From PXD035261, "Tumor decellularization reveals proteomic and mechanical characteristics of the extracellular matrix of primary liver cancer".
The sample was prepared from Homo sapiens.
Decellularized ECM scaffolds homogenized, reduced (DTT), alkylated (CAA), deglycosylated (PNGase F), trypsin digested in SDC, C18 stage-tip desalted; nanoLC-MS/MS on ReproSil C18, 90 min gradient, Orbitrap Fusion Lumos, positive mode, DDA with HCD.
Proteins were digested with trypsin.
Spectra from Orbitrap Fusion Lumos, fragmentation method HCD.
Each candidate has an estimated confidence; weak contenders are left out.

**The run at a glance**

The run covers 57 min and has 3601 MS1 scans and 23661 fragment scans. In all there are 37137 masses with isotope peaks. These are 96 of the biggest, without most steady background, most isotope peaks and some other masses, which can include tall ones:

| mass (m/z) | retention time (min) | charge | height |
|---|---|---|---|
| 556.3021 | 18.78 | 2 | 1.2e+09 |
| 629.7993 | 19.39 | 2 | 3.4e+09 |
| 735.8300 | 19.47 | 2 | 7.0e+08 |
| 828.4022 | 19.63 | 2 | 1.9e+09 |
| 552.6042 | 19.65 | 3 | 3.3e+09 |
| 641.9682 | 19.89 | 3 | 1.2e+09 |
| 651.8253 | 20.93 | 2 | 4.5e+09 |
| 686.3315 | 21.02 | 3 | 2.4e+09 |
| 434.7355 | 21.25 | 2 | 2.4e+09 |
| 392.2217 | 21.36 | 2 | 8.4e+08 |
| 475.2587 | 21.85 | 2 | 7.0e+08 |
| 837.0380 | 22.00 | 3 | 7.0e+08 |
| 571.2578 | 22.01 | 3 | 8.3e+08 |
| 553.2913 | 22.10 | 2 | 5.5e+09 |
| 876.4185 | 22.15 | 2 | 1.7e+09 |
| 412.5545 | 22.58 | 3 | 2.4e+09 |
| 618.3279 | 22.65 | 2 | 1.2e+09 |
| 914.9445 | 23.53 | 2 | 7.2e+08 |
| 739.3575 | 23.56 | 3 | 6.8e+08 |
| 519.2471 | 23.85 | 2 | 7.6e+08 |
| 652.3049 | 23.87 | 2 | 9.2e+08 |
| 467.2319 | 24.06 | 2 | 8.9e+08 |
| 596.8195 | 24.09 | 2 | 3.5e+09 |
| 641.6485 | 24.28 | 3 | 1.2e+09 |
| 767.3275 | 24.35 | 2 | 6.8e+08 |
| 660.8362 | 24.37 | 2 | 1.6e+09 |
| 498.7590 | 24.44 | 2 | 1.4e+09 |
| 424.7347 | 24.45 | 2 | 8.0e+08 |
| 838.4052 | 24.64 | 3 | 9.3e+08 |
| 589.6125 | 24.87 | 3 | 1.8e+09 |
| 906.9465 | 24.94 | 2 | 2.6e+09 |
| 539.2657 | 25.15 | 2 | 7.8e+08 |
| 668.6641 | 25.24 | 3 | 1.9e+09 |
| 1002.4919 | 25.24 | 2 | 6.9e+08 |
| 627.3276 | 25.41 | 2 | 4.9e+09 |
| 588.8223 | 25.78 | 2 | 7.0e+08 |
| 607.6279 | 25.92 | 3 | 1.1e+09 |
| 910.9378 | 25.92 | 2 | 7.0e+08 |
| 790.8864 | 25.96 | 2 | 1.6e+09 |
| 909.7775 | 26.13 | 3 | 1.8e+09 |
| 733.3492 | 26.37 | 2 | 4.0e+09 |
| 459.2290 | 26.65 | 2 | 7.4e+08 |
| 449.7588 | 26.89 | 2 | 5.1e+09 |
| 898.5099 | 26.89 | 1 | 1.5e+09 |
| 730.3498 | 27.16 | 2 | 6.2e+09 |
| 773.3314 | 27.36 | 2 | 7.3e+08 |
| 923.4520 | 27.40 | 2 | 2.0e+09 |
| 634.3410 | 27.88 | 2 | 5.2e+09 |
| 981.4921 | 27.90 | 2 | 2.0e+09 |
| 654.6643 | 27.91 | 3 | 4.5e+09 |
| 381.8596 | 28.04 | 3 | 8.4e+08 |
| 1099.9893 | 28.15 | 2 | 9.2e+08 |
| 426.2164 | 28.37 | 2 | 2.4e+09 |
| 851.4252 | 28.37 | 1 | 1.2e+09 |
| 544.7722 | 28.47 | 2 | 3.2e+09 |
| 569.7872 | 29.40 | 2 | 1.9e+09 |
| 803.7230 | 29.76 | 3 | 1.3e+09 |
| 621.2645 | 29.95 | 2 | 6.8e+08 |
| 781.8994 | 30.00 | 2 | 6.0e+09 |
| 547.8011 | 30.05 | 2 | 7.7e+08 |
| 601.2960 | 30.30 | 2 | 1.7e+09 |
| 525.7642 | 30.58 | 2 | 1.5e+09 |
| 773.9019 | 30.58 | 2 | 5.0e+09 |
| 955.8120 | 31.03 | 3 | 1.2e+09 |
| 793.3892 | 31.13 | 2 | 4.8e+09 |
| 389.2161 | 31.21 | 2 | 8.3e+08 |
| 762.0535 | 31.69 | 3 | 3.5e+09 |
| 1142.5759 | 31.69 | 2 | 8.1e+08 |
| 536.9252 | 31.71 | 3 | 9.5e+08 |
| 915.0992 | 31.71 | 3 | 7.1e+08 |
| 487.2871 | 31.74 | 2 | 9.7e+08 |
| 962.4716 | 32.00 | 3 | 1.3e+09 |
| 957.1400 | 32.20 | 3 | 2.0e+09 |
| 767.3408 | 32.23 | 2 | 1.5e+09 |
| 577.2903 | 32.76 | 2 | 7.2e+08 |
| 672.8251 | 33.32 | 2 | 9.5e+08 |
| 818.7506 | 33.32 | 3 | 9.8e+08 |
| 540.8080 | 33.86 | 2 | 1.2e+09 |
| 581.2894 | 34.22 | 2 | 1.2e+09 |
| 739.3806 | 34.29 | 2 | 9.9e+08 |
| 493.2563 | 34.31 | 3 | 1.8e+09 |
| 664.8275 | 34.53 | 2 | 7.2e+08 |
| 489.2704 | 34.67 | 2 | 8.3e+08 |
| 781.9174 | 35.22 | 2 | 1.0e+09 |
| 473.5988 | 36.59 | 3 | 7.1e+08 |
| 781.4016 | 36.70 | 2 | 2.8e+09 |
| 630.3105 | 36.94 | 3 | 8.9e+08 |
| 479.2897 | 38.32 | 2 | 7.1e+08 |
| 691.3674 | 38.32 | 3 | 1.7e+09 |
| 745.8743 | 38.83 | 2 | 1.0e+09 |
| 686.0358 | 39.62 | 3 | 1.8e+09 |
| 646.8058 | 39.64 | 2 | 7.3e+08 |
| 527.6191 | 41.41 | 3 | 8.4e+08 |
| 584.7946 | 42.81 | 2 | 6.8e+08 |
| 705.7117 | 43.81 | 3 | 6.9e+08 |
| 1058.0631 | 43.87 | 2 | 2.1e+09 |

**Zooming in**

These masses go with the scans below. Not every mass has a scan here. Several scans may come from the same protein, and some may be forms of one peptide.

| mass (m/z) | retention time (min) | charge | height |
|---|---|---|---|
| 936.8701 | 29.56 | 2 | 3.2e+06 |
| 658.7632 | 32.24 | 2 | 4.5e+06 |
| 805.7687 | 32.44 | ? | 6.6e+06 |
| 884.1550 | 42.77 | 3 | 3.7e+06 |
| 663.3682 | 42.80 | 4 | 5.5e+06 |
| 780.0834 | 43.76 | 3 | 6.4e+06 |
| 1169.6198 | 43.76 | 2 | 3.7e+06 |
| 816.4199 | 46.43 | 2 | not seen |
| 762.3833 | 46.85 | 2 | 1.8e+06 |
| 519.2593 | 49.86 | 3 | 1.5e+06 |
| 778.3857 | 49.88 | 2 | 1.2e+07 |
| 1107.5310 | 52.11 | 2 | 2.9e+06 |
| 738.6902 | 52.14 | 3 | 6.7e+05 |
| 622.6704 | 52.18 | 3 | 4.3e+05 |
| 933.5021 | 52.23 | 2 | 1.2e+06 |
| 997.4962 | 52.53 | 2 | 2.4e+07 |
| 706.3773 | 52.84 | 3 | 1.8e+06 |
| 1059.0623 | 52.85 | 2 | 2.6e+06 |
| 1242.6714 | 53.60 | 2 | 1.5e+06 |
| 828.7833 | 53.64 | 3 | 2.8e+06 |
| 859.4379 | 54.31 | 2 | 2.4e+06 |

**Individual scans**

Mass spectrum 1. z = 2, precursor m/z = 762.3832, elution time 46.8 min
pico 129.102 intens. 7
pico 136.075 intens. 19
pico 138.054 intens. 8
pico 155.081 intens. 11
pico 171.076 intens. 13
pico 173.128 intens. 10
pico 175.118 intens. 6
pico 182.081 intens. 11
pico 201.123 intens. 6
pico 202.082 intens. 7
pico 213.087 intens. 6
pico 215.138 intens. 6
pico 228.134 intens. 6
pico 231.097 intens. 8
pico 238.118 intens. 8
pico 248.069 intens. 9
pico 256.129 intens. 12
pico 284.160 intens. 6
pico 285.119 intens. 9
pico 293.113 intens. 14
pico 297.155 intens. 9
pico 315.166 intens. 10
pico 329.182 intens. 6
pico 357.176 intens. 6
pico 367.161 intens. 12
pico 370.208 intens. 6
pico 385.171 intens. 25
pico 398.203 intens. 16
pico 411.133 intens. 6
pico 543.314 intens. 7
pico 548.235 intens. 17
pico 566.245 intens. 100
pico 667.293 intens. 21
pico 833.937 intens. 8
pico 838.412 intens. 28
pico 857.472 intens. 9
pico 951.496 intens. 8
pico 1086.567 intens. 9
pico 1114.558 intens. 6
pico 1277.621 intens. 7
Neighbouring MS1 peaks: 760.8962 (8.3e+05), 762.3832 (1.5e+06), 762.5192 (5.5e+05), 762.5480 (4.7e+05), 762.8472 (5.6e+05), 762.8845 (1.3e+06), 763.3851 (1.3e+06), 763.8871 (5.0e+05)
Match: NSITLTNLTPGTEY, 0.90
From: Fibronectin (FN1, P02751)
Annotation:
pico 129.102 intens. 7 = n/a
pico 136.075 intens. 19 = imm. Y
pico 138.054 intens. 8 = n/a
pico 155.081 intens. 11 = int(PG)
pico 171.076 intens. 13 = n/a
pico 173.128 intens. 10 = int(SI-CO)
pico 175.118 intens. 6 = n/a
pico 182.081 intens. 11 = y1
pico 201.123 intens. 6 = int(SI)
pico 202.082 intens. 7 = b2
pico 213.087 intens. 6 = int(TE-H2O)
pico 215.138 intens. 6 = int(IT)
pico 228.134 intens. 6 = int(NL)
pico 231.097 intens. 8 = int(TE)
pico 238.118 intens. 8 = int(TPG-H2O)
pico 248.069 intens. 9 = n/a
pico 256.129 intens. 12 = int(TPG)
pico 284.160 intens. 6 = n/a
pico 285.119 intens. 9 = n/a
pico 293.113 intens. 14 = y2-H2O
pico 297.155 intens. 9 = b3-H2O
pico 315.166 intens. 10 = b3
pico 329.182 intens. 6 = int(LTN)
pico 357.176 intens. 6 = int(TPGT)
pico 367.161 intens. 12 = n/a
pico 370.208 intens. 6 = n/a
pico 385.171 intens. 25 = int(PGTE)
pico 398.203 intens. 16 = b4-H2O
pico 411.133 intens. 6 = n/a
pico 543.314 intens. 7 = n/a
pico 548.235 intens. 17 = y5-H2O
pico 566.245 intens. 100 = y5
pico 667.293 intens. 21 = y6
pico 833.937 intens. 8 = n/a
pico 838.412 intens. 28 = n/a
pico 857.472 intens. 9 = b8
pico 951.496 intens. 8 = n/a
pico 1086.567 intens. 9 = n/a
pico 1114.558 intens. 6 = n/a
pico 1277.621 intens. 7 = n/a

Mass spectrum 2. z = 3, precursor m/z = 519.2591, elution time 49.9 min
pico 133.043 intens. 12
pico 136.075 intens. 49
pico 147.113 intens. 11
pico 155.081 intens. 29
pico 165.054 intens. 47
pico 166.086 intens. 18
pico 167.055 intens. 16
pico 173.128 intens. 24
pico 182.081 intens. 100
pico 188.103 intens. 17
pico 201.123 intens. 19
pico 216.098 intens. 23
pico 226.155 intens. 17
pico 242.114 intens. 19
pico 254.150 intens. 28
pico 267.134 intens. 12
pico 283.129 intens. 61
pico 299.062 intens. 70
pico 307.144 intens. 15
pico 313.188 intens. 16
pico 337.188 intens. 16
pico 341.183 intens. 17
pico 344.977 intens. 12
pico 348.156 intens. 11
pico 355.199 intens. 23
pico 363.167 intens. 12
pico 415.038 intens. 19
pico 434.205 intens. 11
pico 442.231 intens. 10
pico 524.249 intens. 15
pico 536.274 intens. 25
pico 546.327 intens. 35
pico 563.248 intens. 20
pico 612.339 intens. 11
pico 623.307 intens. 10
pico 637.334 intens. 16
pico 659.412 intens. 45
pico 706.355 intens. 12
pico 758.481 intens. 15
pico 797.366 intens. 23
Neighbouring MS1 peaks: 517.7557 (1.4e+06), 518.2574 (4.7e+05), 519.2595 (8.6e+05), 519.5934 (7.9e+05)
Match: NTFAEVTGLSPGVTY, 0.99
From: Fibronectin (FN1, P02751)
Annotation:
pico 133.043 intens. 12 = n/a
pico 136.075 intens. 49 = imm. Y
pico 147.113 intens. 11 = n/a
pico 155.081 intens. 29 = n/a
pico 165.054 intens. 47 = n/a
pico 166.086 intens. 18 = n/a
pico 167.055 intens. 16 = n/a
pico 173.128 intens. 24 = n/a
pico 182.081 intens. 100 = y1
pico 188.103 intens. 17 = a2
pico 201.123 intens. 19 = n/a
pico 216.098 intens. 23 = b2
pico 226.155 intens. 17 = n/a
pico 242.114 intens. 19 = int(SPG)
pico 254.150 intens. 28 = int(PGV)
pico 267.134 intens. 12 = n/a
pico 283.129 intens. 61 = y2
pico 299.062 intens. 70 = n/a
pico 307.144 intens. 15 = n/a
pico 313.188 intens. 16 = n/a
pico 337.188 intens. 16 = n/a
pico 341.183 intens. 17 = int(SPGV)
pico 344.977 intens. 12 = n/a
pico 348.156 intens. 11 = int(FAE)
pico 355.199 intens. 23 = int(GLSP)
pico 363.167 intens. 12 = b3
pico 415.038 intens. 19 = n/a
pico 434.205 intens. 11 = b4
pico 442.231 intens. 10 = n/a
pico 524.249 intens. 15 = n/a
pico 536.274 intens. 25 = y5
pico 546.327 intens. 35 = n/a
pico 563.248 intens. 20 = b5
pico 612.339 intens. 11 = n/a
pico 623.307 intens. 10 = y6
pico 637.334 intens. 16 = n/a
pico 659.412 intens. 45 = n/a
pico 706.355 intens. 12 = n/a
pico 758.481 intens. 15 = n/a
pico 797.366 intens. 23 = n/a

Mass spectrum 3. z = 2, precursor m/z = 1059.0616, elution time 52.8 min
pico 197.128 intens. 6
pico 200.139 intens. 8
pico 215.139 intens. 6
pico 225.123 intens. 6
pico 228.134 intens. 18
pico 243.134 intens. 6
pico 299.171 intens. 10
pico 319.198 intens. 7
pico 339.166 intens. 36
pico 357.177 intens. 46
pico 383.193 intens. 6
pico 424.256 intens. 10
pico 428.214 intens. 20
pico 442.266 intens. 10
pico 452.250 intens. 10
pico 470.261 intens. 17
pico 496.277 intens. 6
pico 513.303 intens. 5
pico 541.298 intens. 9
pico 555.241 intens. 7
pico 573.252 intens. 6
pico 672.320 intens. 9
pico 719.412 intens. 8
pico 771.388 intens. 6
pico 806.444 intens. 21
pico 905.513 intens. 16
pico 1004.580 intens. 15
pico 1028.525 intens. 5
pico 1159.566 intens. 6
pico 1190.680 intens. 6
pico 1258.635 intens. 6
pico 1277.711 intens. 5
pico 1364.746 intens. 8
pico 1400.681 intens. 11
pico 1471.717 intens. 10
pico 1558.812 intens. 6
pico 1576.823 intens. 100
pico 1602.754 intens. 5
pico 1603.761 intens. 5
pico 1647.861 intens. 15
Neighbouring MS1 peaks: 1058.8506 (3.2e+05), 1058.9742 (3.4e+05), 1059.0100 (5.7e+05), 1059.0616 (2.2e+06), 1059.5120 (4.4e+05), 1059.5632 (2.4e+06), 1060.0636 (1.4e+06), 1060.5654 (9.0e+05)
Match: EINLAPDSSSVVVSGLMVATK, 0.99
From: Fibronectin (FN1, P02751)
Annotation:
pico 197.128 intens. 6 = n/a
pico 200.139 intens. 8 = int(IN-CO)
pico 215.139 intens. 6 = a2
pico 225.123 intens. 6 = b2-H2O
pico 228.134 intens. 18 = int(IN)
pico 243.134 intens. 6 = b2
pico 299.171 intens. 10 = int(NLA)
pico 319.198 intens. 7 = y3
pico 339.166 intens. 36 = b3-H2O
pico 357.177 intens. 46 = b3
pico 383.193 intens. 6 = n/a
pico 424.256 intens. 10 = n/a
pico 428.214 intens. 20 = n/a
pico 442.266 intens. 10 = a4
pico 452.250 intens. 10 = b4-H2O
pico 470.261 intens. 17 = b4
pico 496.277 intens. 6 = n/a
pico 513.303 intens. 5 = a5
pico 541.298 intens. 9 = b5
pico 555.241 intens. 7 = n/a
pico 573.252 intens. 6 = int(PDSSSV)
pico 672.320 intens. 9 = n/a
pico 719.412 intens. 8 = y7
pico 771.388 intens. 6 = n/a
pico 806.444 intens. 21 = y8
pico 905.513 intens. 16 = y9
pico 1004.580 intens. 15 = y10
pico 1028.525 intens. 5 = n/a
pico 1159.566 intens. 6 = n/a
pico 1190.680 intens. 6 = y12
pico 1258.635 intens. 6 = n/a
pico 1277.711 intens. 5 = y13
pico 1364.746 intens. 8 = y14
pico 1400.681 intens. 11 = n/a
pico 1471.717 intens. 10 = n/a
pico 1558.812 intens. 6 = y16-H2O
pico 1576.823 intens. 100 = y16
pico 1602.754 intens. 5 = n/a
pico 1603.761 intens. 5 = n/a
pico 1647.861 intens. 15 = y17

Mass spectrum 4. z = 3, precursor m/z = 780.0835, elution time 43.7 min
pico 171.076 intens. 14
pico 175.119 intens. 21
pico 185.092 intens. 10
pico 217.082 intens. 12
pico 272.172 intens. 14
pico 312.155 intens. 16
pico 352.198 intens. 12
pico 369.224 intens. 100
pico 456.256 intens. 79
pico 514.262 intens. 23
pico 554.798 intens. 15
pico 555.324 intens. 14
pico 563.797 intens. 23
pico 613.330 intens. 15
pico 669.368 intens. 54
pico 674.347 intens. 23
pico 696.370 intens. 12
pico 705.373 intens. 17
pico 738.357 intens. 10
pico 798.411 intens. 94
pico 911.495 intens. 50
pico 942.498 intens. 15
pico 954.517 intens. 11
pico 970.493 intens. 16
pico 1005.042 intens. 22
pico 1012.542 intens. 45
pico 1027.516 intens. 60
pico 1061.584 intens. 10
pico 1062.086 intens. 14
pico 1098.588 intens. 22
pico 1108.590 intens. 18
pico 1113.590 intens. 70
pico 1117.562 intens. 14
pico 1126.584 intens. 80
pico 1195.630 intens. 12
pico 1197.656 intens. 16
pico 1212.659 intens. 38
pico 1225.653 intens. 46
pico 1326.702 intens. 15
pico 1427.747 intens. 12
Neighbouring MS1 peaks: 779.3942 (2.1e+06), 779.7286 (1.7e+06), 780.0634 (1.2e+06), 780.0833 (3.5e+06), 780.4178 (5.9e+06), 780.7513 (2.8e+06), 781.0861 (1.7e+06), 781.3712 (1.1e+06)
Match: DTLTSRPAQGVVTTLENVSPPR, 0.99
From: Fibronectin (FN1, P02751)
Annotation:
pico 171.076 intens. 14 = n/a
pico 175.119 intens. 21 = y1
pico 185.092 intens. 10 = int(SP)
pico 217.082 intens. 12 = b2
pico 272.172 intens. 14 = y2
pico 312.155 intens. 16 = b3-H2O
pico 352.198 intens. 12 = y3-NH3
pico 369.224 intens. 100 = y3
pico 456.256 intens. 79 = y4
pico 514.262 intens. 23 = b10²⁺
pico 554.798 intens. 15 = n/a
pico 555.324 intens. 14 = y5
pico 563.797 intens. 23 = b11²⁺
pico 613.330 intens. 15 = b12²⁺
pico 669.368 intens. 54 = y6
pico 674.347 intens. 23 = b6
pico 696.370 intens. 12 = n/a
pico 705.373 intens. 17 = b14-H2O²⁺
pico 738.357 intens. 10 = n/a
pico 798.411 intens. 94 = y7
pico 911.495 intens. 50 = y8
pico 942.498 intens. 15 = a9
pico 954.517 intens. 11 = y18²⁺
pico 970.493 intens. 16 = b9
pico 1005.042 intens. 22 = y19²⁺
pico 1012.542 intens. 45 = y9
pico 1027.516 intens. 60 = b10
pico 1061.584 intens. 10 = y20²⁺
pico 1062.086 intens. 14 = y20²⁺+i
pico 1098.588 intens. 22 = a11
pico 1108.590 intens. 18 = n/a
pico 1113.590 intens. 70 = y10
pico 1117.562 intens. 14 = n/a
pico 1126.584 intens. 80 = b11
pico 1195.630 intens. 12 = y11-NH3
pico 1197.656 intens. 16 = a12
pico 1212.659 intens. 38 = y11
pico 1225.653 intens. 46 = b12
pico 1326.702 intens. 15 = b13
pico 1427.747 intens. 12 = b14

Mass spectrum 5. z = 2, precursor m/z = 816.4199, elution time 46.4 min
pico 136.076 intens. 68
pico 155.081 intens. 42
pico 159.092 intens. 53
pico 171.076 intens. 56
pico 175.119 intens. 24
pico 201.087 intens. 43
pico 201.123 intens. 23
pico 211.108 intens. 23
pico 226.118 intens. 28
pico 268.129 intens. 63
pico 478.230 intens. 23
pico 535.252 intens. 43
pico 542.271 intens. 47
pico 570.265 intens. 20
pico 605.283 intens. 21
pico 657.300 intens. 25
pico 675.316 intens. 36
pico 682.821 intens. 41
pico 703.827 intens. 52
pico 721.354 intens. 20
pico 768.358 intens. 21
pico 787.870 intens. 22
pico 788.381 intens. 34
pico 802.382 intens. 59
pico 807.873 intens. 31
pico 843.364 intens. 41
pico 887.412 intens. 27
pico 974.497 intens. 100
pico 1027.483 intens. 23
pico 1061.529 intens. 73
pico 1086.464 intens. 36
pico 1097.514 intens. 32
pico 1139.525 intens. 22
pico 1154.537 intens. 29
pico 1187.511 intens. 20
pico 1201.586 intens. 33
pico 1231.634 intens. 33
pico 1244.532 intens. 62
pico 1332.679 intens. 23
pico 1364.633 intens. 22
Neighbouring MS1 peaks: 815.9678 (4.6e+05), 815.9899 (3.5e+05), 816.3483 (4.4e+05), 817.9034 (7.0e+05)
Match: AEVTGLSPGVTYYFK, 0.90
From: Fibronectin (FN1, P02751)
Annotation:
pico 136.076 intens. 68 = imm. Y
pico 155.081 intens. 42 = n/a
pico 159.092 intens. 53 = n/a
pico 171.076 intens. 56 = n/a
pico 175.119 intens. 24 = n/a
pico 201.087 intens. 43 = b2
pico 201.123 intens. 23 = n/a
pico 211.108 intens. 23 = n/a
pico 226.118 intens. 28 = n/a
pico 268.129 intens. 63 = n/a
pico 478.230 intens. 23 = n/a
pico 535.252 intens. 43 = n/a
pico 542.271 intens. 47 = n/a
pico 570.265 intens. 20 = n/a
pico 605.283 intens. 21 = n/a
pico 657.300 intens. 25 = n/a
pico 675.316 intens. 36 = n/a
pico 682.821 intens. 41 = n/a
pico 703.827 intens. 52 = n/a
pico 721.354 intens. 20 = y5
pico 768.358 intens. 21 = n/a
pico 787.870 intens. 22 = n/a
pico 788.381 intens. 34 = n/a
pico 802.382 intens. 59 = n/a
pico 807.873 intens. 31 = n/a
pico 843.364 intens. 41 = n/a
pico 887.412 intens. 27 = n/a
pico 974.497 intens. 100 = y8
pico 1027.483 intens. 23 = n/a
pico 1061.529 intens. 73 = y9
pico 1086.464 intens. 36 = n/a
pico 1097.514 intens. 32 = n/a
pico 1139.525 intens. 22 = n/a
pico 1154.537 intens. 29 = n/a
pico 1187.511 intens. 20 = n/a
pico 1201.586 intens. 33 = n/a
pico 1231.634 intens. 33 = y11
pico 1244.532 intens. 62 = n/a
pico 1332.679 intens. 23 = y12
pico 1364.633 intens. 22 = n/a

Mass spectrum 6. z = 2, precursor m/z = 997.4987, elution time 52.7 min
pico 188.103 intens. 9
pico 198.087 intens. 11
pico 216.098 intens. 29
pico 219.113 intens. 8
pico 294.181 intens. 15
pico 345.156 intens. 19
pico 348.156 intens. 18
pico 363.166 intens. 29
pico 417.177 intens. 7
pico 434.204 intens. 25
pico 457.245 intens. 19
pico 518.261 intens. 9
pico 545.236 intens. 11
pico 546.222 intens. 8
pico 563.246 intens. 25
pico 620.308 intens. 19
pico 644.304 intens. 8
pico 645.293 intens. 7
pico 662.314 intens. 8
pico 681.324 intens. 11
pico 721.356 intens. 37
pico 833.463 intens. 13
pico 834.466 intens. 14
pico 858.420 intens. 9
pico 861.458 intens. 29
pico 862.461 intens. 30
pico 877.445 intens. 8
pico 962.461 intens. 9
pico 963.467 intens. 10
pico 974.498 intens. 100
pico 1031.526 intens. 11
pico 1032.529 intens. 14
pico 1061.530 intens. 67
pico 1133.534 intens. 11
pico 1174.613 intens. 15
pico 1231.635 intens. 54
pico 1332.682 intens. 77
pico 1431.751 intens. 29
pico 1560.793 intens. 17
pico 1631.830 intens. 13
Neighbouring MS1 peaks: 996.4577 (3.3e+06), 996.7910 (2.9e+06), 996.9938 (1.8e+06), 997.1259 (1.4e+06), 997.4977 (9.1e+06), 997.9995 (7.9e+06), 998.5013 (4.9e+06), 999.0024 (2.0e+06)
Relative to scan 5, this peptide measures about 362.16 Da heavier. Shared peaks include scan 5's y5, y8, y9, y11 and y12. Shifted by that mass: that scan's b2 to 563.246 (b5 here).
Match: NTFAEVTGLSPGVTYYFK, 0.99
From: Fibronectin (FN1, P02751)
Annotation:
pico 188.103 intens. 9 = a2
pico 198.087 intens. 11 = b2-H2O
pico 216.098 intens. 29 = b2
pico 219.113 intens. 8 = int(FA)
pico 294.181 intens. 15 = y2
pico 345.156 intens. 19 = b3-H2O
pico 348.156 intens. 18 = int(FAE)
pico 363.166 intens. 29 = b3
pico 417.177 intens. 7 = b4-NH3
pico 434.204 intens. 25 = b4
pico 457.245 intens. 19 = y3
pico 518.261 intens. 9 = int(PGVTY)
pico 545.236 intens. 11 = b5-H2O
pico 546.222 intens. 8 = b5-NH3
pico 563.246 intens. 25 = b5
pico 620.308 intens. 19 = y4
pico 644.304 intens. 8 = b6-H2O
pico 645.293 intens. 7 = b6-NH3
pico 662.314 intens. 8 = b6
pico 681.324 intens. 11 = int(PGVTYY)
pico 721.356 intens. 37 = y5
pico 833.463 intens. 13 = n/a
pico 834.466 intens. 14 = n/a
pico 858.420 intens. 9 = n/a
pico 861.458 intens. 29 = n/a
pico 862.461 intens. 30 = n/a
pico 877.445 intens. 8 = y7
pico 962.461 intens. 9 = n/a
pico 963.467 intens. 10 = n/a
pico 974.498 intens. 100 = y8
pico 1031.526 intens. 11 = n/a
pico 1032.529 intens. 14 = n/a
pico 1061.530 intens. 67 = y9
pico 1133.534 intens. 11 = n/a
pico 1174.613 intens. 15 = y10
pico 1231.635 intens. 54 = y11
pico 1332.682 intens. 77 = y12
pico 1431.751 intens. 29 = y13
pico 1560.793 intens. 17 = y14
pico 1631.830 intens. 13 = y15

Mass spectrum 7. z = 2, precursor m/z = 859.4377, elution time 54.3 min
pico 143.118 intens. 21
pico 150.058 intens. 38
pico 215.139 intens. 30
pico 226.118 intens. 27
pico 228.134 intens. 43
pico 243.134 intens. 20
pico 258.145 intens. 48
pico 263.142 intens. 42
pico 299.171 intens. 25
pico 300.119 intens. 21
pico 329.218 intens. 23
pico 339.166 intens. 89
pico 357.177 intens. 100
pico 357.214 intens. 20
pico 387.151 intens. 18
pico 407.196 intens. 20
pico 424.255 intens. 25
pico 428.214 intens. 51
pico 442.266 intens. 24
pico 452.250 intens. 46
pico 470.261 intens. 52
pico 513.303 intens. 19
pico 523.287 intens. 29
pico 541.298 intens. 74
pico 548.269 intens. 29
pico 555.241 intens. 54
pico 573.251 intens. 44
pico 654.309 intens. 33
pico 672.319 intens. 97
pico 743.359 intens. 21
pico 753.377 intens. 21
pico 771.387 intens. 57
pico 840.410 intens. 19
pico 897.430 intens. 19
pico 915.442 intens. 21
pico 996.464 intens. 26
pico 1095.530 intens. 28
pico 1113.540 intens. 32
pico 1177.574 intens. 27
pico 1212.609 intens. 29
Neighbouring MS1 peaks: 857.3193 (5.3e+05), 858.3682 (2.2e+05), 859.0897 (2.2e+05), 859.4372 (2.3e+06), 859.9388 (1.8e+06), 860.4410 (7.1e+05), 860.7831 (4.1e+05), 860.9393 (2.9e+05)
Compared with scan 3, this peptide measures about 399.25 Da lighter. Recurring here: that scan's b2, b3, b4 and b5. Moved by the same mass: that scan's y8 to 407.196 (y4 here), y16 to 1177.574 (y12 here).
Match: EINLAPDSSSVVVSGLM, 0.99
From: Fibronectin (FN1, P02751)
Annotation:
pico 143.118 intens. 21 = n/a
pico 150.058 intens. 38 = y1
pico 215.139 intens. 30 = a2
pico 226.118 intens. 27 = n/a
pico 228.134 intens. 43 = int(IN)
pico 243.134 intens. 20 = b2
pico 258.145 intens. 48 = int(SGL)
pico 263.142 intens. 42 = y2
pico 299.171 intens. 25 = int(NLA)
pico 300.119 intens. 21 = int(PDS)
pico 329.218 intens. 23 = n/a
pico 339.166 intens. 89 = b3-H2O
pico 357.177 intens. 100 = b3
pico 357.214 intens. 20 = int(VSGL)
pico 387.151 intens. 18 = int(PDSS)
pico 407.196 intens. 20 = y4
pico 424.255 intens. 25 = n/a
pico 428.214 intens. 51 = n/a
pico 442.266 intens. 24 = a4
pico 452.250 intens. 46 = b4-H2O
pico 470.261 intens. 52 = b4
pico 513.303 intens. 19 = a5
pico 523.287 intens. 29 = b5-H2O
pico 541.298 intens. 74 = b5
pico 548.269 intens. 29 = n/a
pico 555.241 intens. 54 = n/a
pico 573.251 intens. 44 = int(PDSSSV)
pico 654.309 intens. 33 = n/a
pico 672.319 intens. 97 = n/a
pico 743.359 intens. 21 = n/a
pico 753.377 intens. 21 = b7
pico 771.387 intens. 57 = n/a
pico 840.410 intens. 19 = b8
pico 897.430 intens. 19 = n/a
pico 915.442 intens. 21 = n/a
pico 996.464 intens. 26 = b10-H2O
pico 1095.530 intens. 28 = b11-H2O
pico 1113.540 intens. 32 = b11
pico 1177.574 intens. 27 = y12
pico 1212.609 intens. 29 = b12

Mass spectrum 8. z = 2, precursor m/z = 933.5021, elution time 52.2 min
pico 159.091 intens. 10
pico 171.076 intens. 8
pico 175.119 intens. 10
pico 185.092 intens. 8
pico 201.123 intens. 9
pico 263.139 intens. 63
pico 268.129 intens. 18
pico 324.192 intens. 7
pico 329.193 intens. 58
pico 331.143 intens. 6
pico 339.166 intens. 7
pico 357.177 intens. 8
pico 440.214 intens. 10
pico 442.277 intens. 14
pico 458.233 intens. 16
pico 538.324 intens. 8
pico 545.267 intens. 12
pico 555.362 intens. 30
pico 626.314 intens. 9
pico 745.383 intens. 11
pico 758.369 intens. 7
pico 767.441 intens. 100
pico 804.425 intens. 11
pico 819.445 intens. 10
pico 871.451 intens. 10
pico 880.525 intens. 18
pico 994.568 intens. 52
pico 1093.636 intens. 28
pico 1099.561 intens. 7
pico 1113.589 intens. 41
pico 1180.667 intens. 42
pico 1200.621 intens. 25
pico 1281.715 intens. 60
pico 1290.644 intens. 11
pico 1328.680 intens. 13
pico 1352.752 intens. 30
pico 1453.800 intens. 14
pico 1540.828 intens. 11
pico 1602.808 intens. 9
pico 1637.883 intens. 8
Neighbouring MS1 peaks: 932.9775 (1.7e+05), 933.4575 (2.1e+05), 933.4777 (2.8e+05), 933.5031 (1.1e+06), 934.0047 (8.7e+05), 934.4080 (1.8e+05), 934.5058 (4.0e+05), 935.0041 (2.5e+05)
Match: DLPSTATSVNIPDLLPGR, 0.99
From: Fibronectin (FN1, P02751)
Annotation:
pico 159.091 intens. 10 = n/a
pico 171.076 intens. 8 = n/a
pico 175.119 intens. 10 = y1
pico 185.092 intens. 8 = int(PS)
pico 201.123 intens. 9 = a2
pico 263.139 intens. 63 = n/a
pico 268.129 intens. 18 = n/a
pico 324.192 intens. 7 = n/a
pico 329.193 intens. 58 = y3
pico 331.143 intens. 6 = n/a
pico 339.166 intens. 7 = n/a
pico 357.177 intens. 8 = int(PSTA)
pico 440.214 intens. 10 = int(NIPD)
pico 442.277 intens. 14 = y4
pico 458.233 intens. 16 = n/a
pico 538.324 intens. 8 = n/a
pico 545.267 intens. 12 = n/a
pico 555.362 intens. 30 = y5
pico 626.314 intens. 9 = n/a
pico 745.383 intens. 11 = n/a
pico 758.369 intens. 7 = n/a
pico 767.441 intens. 100 = y7
pico 804.425 intens. 11 = n/a
pico 819.445 intens. 10 = y16²⁺
pico 871.451 intens. 10 = n/a
pico 880.525 intens. 18 = y8
pico 994.568 intens. 52 = y9
pico 1093.636 intens. 28 = y10
pico 1099.561 intens. 7 = b11
pico 1113.589 intens. 41 = n/a
pico 1180.667 intens. 42 = y11
pico 1200.621 intens. 25 = n/a
pico 1281.715 intens. 60 = y12
pico 1290.644 intens. 11 = n/a
pico 1328.680 intens. 13 = n/a
pico 1352.752 intens. 30 = y13
pico 1453.800 intens. 14 = y14
pico 1540.828 intens. 11 = y15
pico 1602.808 intens. 9 = n/a
pico 1637.883 intens. 8 = y16

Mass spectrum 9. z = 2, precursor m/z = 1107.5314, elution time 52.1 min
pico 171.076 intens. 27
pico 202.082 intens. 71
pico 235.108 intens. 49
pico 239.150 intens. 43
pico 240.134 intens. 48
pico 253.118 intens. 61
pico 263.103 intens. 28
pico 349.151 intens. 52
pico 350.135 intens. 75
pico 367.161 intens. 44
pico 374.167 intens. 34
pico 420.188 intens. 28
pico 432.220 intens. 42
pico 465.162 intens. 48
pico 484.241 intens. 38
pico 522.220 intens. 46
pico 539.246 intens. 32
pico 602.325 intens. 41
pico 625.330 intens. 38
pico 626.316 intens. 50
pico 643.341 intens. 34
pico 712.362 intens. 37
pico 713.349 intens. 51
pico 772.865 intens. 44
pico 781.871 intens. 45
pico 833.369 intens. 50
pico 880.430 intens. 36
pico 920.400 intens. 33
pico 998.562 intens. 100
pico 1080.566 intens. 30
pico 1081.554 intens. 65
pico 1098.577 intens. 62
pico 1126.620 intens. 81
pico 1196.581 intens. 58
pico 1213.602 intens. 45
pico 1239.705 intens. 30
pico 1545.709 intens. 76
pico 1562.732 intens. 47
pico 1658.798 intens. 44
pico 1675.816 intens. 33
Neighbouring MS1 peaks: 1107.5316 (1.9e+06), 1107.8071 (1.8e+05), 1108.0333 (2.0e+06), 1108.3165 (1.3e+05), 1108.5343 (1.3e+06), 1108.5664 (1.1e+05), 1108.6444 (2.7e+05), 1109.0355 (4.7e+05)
Match: QKTGLDSPTGIDFSDITANSF, 0.90
From: Fibronectin (FN1, P02751)
Annotation:
pico 171.076 intens. 27 = n/a
pico 202.082 intens. 71 = int(NS)
pico 235.108 intens. 49 = y2-H2O
pico 239.150 intens. 43 = b2-H2O
pico 240.134 intens. 48 = b2-NH3
pico 253.118 intens. 61 = y2
pico 263.103 intens. 28 = int(DF)
pico 349.151 intens. 52 = y3-H2O
pico 350.135 intens. 75 = y3-NH3
pico 367.161 intens. 44 = y3
pico 374.167 intens. 34 = int(TANS)
pico 420.188 intens. 28 = y4-H2O
pico 432.220 intens. 42 = n/a
pico 465.162 intens. 48 = int(DFSD)
pico 484.241 intens. 38 = b10-H2O²⁺
pico 522.220 intens. 46 = y5-NH3
pico 539.246 intens. 32 = y5
pico 602.325 intens. 41 = n/a
pico 625.330 intens. 38 = b6-H2O
pico 626.316 intens. 50 = b6-NH3
pico 643.341 intens. 34 = b6
pico 712.362 intens. 37 = b7-H2O
pico 713.349 intens. 51 = b7-NH3
pico 772.865 intens. 44 = b15-H2O²⁺
pico 781.871 intens. 45 = b15²⁺
pico 833.369 intens. 50 = n/a
pico 880.430 intens. 36 = b17-NH3²⁺
pico 920.400 intens. 33 = n/a
pico 998.562 intens. 100 = n/a
pico 1080.566 intens. 30 = b11-H2O
pico 1081.554 intens. 65 = b11-NH3
pico 1098.577 intens. 62 = b11
pico 1126.620 intens. 81 = n/a
pico 1196.581 intens. 58 = b12-NH3
pico 1213.602 intens. 45 = b12
pico 1239.705 intens. 30 = n/a
pico 1545.709 intens. 76 = b15-NH3
pico 1562.732 intens. 47 = b15
pico 1658.798 intens. 44 = b16-NH3
pico 1675.816 intens. 33 = b16

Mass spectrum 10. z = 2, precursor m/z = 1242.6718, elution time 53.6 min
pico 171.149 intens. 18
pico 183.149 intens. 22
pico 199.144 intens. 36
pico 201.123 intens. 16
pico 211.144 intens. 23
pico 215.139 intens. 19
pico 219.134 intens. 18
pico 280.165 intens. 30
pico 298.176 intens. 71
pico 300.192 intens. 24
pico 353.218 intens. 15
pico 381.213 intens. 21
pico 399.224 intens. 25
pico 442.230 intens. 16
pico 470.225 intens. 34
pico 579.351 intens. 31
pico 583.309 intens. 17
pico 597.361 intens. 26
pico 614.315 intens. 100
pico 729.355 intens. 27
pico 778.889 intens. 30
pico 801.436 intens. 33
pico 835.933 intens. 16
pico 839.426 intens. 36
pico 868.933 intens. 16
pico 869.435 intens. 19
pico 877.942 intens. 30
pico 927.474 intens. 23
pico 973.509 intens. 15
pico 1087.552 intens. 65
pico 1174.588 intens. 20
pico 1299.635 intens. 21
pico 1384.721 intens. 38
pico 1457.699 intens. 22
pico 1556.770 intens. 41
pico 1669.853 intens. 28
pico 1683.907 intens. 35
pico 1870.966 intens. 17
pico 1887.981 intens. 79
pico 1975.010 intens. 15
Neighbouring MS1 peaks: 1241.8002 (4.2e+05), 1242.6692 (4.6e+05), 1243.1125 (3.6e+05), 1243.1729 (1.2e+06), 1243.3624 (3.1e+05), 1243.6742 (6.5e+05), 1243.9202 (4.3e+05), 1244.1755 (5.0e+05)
Match: VVTPLSPPTNLHLEANPDTGVLTV, 0.90
From: Fibronectin (FN1, P02751)
Annotation:
pico 171.149 intens. 18 = a2
pico 183.149 intens. 22 = n/a
pico 199.144 intens. 36 = b2
pico 201.123 intens. 16 = y2-H2O
pico 211.144 intens. 23 = n/a
pico 215.139 intens. 19 = n/a
pico 219.134 intens. 18 = y2
pico 280.165 intens. 30 = int(VTP-H2O)
pico 298.176 intens. 71 = int(VTP)
pico 300.192 intens. 24 = b3
pico 353.218 intens. 15 = n/a
pico 381.213 intens. 21 = n/a
pico 399.224 intens. 25 = int(TPLS)
pico 442.230 intens. 16 = n/a
pico 470.225 intens. 34 = int(PDTGV)
pico 579.351 intens. 31 = b6-H2O
pico 583.309 intens. 17 = int(PDTGVL)
pico 597.361 intens. 26 = b6
pico 614.315 intens. 100 = n/a
pico 729.355 intens. 27 = n/a
pico 778.889 intens. 30 = n/a
pico 801.436 intens. 33 = y8
pico 835.933 intens. 16 = n/a
pico 839.426 intens. 36 = n/a
pico 868.933 intens. 16 = n/a
pico 869.435 intens. 19 = n/a
pico 877.942 intens. 30 = n/a
pico 927.474 intens. 23 = n/a
pico 973.509 intens. 15 = n/a
pico 1087.552 intens. 65 = n/a
pico 1174.588 intens. 20 = n/a
pico 1299.635 intens. 21 = n/a
pico 1384.721 intens. 38 = n/a
pico 1457.699 intens. 22 = n/a
pico 1556.770 intens. 41 = n/a
pico 1669.853 intens. 28 = n/a
pico 1683.907 intens. 35 = b16
pico 1870.966 intens. 17 = y18-NH3
pico 1887.981 intens. 79 = y18
pico 1975.010 intens. 15 = y19

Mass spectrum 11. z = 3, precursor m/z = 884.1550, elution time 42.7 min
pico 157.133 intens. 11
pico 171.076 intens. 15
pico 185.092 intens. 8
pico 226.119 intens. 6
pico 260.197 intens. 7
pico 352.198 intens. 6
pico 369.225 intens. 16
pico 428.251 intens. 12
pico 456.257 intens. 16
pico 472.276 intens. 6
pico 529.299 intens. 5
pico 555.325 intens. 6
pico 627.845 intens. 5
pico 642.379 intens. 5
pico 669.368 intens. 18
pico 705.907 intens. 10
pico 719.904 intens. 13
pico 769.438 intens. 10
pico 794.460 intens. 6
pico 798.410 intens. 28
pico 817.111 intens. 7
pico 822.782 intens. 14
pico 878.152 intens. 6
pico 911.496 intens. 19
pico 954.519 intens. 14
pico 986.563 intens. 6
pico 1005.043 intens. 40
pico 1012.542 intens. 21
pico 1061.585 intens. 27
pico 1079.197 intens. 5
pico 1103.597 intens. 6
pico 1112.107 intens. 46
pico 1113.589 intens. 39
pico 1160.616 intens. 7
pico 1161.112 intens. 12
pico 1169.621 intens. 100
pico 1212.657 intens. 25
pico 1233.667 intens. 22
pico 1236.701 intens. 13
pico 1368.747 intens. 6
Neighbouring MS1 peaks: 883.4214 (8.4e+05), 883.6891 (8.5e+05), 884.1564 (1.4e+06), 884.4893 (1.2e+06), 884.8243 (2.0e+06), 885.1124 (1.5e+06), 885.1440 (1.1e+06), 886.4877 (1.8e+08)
Compared with scan 4, this peptide measures about 312.21 Da heavier. The peaks in common include scan 4's y7, y8, y9, y10, y11, y18²⁺, y19²⁺ and y20²⁺. Moved by the same mass, divided by the ion's charge: scan 4's b2 to 529.299 (b5 here), b6 to 986.563 (b9 here), b11²⁺ to 719.904 (b14²⁺ here), b12²⁺ to 769.438 (b15²⁺ here).
Match: ALKDTLTSRPAQGVVTTLENVSPPR, 0.99
From: Fibronectin (FN1, P02751)
Annotation:
pico 157.133 intens. 11 = a2
pico 171.076 intens. 15 = n/a
pico 185.092 intens. 8 = int(SP)
pico 226.119 intens. 6 = n/a
pico 260.197 intens. 7 = n/a
pico 352.198 intens. 6 = y3-NH3
pico 369.225 intens. 16 = y3
pico 428.251 intens. 12 = b4
pico 456.257 intens. 16 = y4
pico 472.276 intens. 6 = n/a
pico 529.299 intens. 5 = b5
pico 555.325 intens. 6 = y5
pico 627.845 intens. 5 = n/a
pico 642.379 intens. 5 = b6
pico 669.368 intens. 18 = y6
pico 705.907 intens. 10 = n/a
pico 719.904 intens. 13 = b14²⁺
pico 769.438 intens. 10 = b15²⁺
pico 794.460 intens. 6 = n/a
pico 798.410 intens. 28 = y7
pico 817.111 intens. 7 = n/a
pico 822.782 intens. 14 = y23³⁺
pico 878.152 intens. 6 = prec-H2O³⁺
pico 911.496 intens. 19 = y8
pico 954.519 intens. 14 = y18²⁺
pico 986.563 intens. 6 = b9
pico 1005.043 intens. 40 = y19²⁺
pico 1012.542 intens. 21 = y9
pico 1061.585 intens. 27 = y20²⁺
pico 1079.197 intens. 5 = n/a
pico 1103.597 intens. 6 = y21-NH3²⁺
pico 1112.107 intens. 46 = y21²⁺
pico 1113.589 intens. 39 = y10
pico 1160.616 intens. 7 = y22-H2O²⁺
pico 1161.112 intens. 12 = y22-NH3²⁺
pico 1169.621 intens. 100 = y22²⁺
pico 1212.657 intens. 25 = y11
pico 1233.667 intens. 22 = y23²⁺
pico 1236.701 intens. 13 = n/a
pico 1368.747 intens. 6 = y13

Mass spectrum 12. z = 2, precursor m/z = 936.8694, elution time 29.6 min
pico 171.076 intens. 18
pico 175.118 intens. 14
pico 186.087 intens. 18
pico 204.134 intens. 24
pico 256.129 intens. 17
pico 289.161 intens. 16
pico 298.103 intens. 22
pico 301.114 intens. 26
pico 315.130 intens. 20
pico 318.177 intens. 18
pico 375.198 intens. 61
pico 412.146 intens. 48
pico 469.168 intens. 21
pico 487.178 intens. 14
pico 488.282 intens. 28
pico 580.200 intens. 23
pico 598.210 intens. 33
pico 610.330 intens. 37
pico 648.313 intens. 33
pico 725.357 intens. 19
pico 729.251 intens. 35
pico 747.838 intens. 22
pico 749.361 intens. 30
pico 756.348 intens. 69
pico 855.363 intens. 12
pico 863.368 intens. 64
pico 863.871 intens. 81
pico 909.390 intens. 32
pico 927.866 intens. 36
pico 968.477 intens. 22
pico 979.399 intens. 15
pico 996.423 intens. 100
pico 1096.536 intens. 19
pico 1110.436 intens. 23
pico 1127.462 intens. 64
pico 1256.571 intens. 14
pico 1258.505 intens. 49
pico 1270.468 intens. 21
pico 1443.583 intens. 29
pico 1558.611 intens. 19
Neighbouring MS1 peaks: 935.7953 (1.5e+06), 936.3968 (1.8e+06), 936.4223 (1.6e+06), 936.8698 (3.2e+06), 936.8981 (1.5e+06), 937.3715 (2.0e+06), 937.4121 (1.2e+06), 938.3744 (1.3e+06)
Match: QGEN[Deamidated]GQMMSC[Carbamidomethyl]TC[Carbamidomethyl]LGNGK, 0.99
From: Fibronectin (FN1, P02751)
Annotation:
pico 171.076 intens. 18 = n/a
pico 175.118 intens. 14 = n/a
pico 186.087 intens. 18 = b2
pico 204.134 intens. 24 = y2
pico 256.129 intens. 17 = n/a
pico 289.161 intens. 16 = n/a
pico 298.103 intens. 22 = b3-NH3
pico 301.114 intens. 26 = int(N[Deamidated]GQ)
pico 315.130 intens. 20 = b3
pico 318.177 intens. 18 = y3
pico 375.198 intens. 61 = y4
pico 412.146 intens. 48 = b4-H2O
pico 469.168 intens. 21 = b5-H2O
pico 487.178 intens. 14 = b5
pico 488.282 intens. 28 = y5
pico 580.200 intens. 23 = n/a
pico 598.210 intens. 33 = b6-NH3
pico 610.330 intens. 37 = n/a
pico 648.313 intens. 33 = y6
pico 725.357 intens. 19 = n/a
pico 729.251 intens. 35 = b7-NH3
pico 747.838 intens. 22 = n/a
pico 749.361 intens. 30 = y7
pico 756.348 intens. 69 = n/a
pico 855.363 intens. 12 = n/a
pico 863.368 intens. 64 = n/a
pico 863.871 intens. 81 = n/a
pico 909.390 intens. 32 = y8
pico 927.866 intens. 36 = prec-H2O²⁺
pico 968.477 intens. 22 = n/a
pico 979.399 intens. 15 = y9-NH3
pico 996.423 intens. 100 = y9
pico 1096.536 intens. 19 = n/a
pico 1110.436 intens. 23 = y10-NH3
pico 1127.462 intens. 64 = y10
pico 1256.571 intens. 14 = n/a
pico 1258.505 intens. 49 = y11
pico 1270.468 intens. 21 = n/a
pico 1443.583 intens. 29 = y13
pico 1558.611 intens. 19 = y14

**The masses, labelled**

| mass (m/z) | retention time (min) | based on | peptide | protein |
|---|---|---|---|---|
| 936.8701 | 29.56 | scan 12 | QGEN[Deamidated]GQMMSC[Carbamidomethyl]TC[Carbamidomethyl]LGNGK | FN1 |
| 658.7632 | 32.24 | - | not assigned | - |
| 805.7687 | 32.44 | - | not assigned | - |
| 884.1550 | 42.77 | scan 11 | ALKDTLTSRPAQGVVTTLENVSPPR | FN1 |
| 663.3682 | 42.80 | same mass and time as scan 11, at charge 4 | ALKDTLTSRPAQGVVTTLENVSPPR | FN1 |
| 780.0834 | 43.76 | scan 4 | DTLTSRPAQGVVTTLENVSPPR | FN1 |
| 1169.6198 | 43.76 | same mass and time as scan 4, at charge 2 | DTLTSRPAQGVVTTLENVSPPR | FN1 |
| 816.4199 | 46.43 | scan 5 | AEVTGLSPGVTYYFK | FN1 |
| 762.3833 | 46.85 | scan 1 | NSITLTNLTPGTEY | FN1 |
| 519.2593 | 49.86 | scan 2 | NTFAEVTGLSPGVTY | FN1 |
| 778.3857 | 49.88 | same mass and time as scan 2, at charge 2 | NTFAEVTGLSPGVTY | FN1 |
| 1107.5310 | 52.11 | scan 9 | QKTGLDSPTGIDFSDITANSF | FN1 |
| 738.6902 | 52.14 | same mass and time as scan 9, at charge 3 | QKTGLDSPTGIDFSDITANSF | FN1 |
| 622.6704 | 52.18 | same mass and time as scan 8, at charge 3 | DLPSTATSVNIPDLLPGR | FN1 |
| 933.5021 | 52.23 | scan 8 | DLPSTATSVNIPDLLPGR | FN1 |
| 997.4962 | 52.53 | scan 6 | NTFAEVTGLSPGVTYYFK | FN1 |
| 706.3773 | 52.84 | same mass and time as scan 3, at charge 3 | EINLAPDSSSVVVSGLMVATK | FN1 |
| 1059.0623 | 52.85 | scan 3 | EINLAPDSSSVVVSGLMVATK | FN1 |
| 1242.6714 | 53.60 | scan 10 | VVTPLSPPTNLHLEANPDTGVLTV | FN1 |
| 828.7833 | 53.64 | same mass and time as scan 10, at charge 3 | VVTPLSPPTNLHLEANPDTGVLTV | FN1 |
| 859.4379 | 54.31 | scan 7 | EINLAPDSSSVVVSGLM | FN1 |

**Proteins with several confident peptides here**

- Scans 1, 2, 3, 4, 5, 6, 7, 8, 9, 10, 11 and 12: 12 peptides of Fibronectin (FN1, P02751). These scans cover residues 767-784, 959-976, 1170-1193, 1445-1465, 1502-1515, 1858-1878, 1885-1909 and 2358-2374 of its 2477 residues.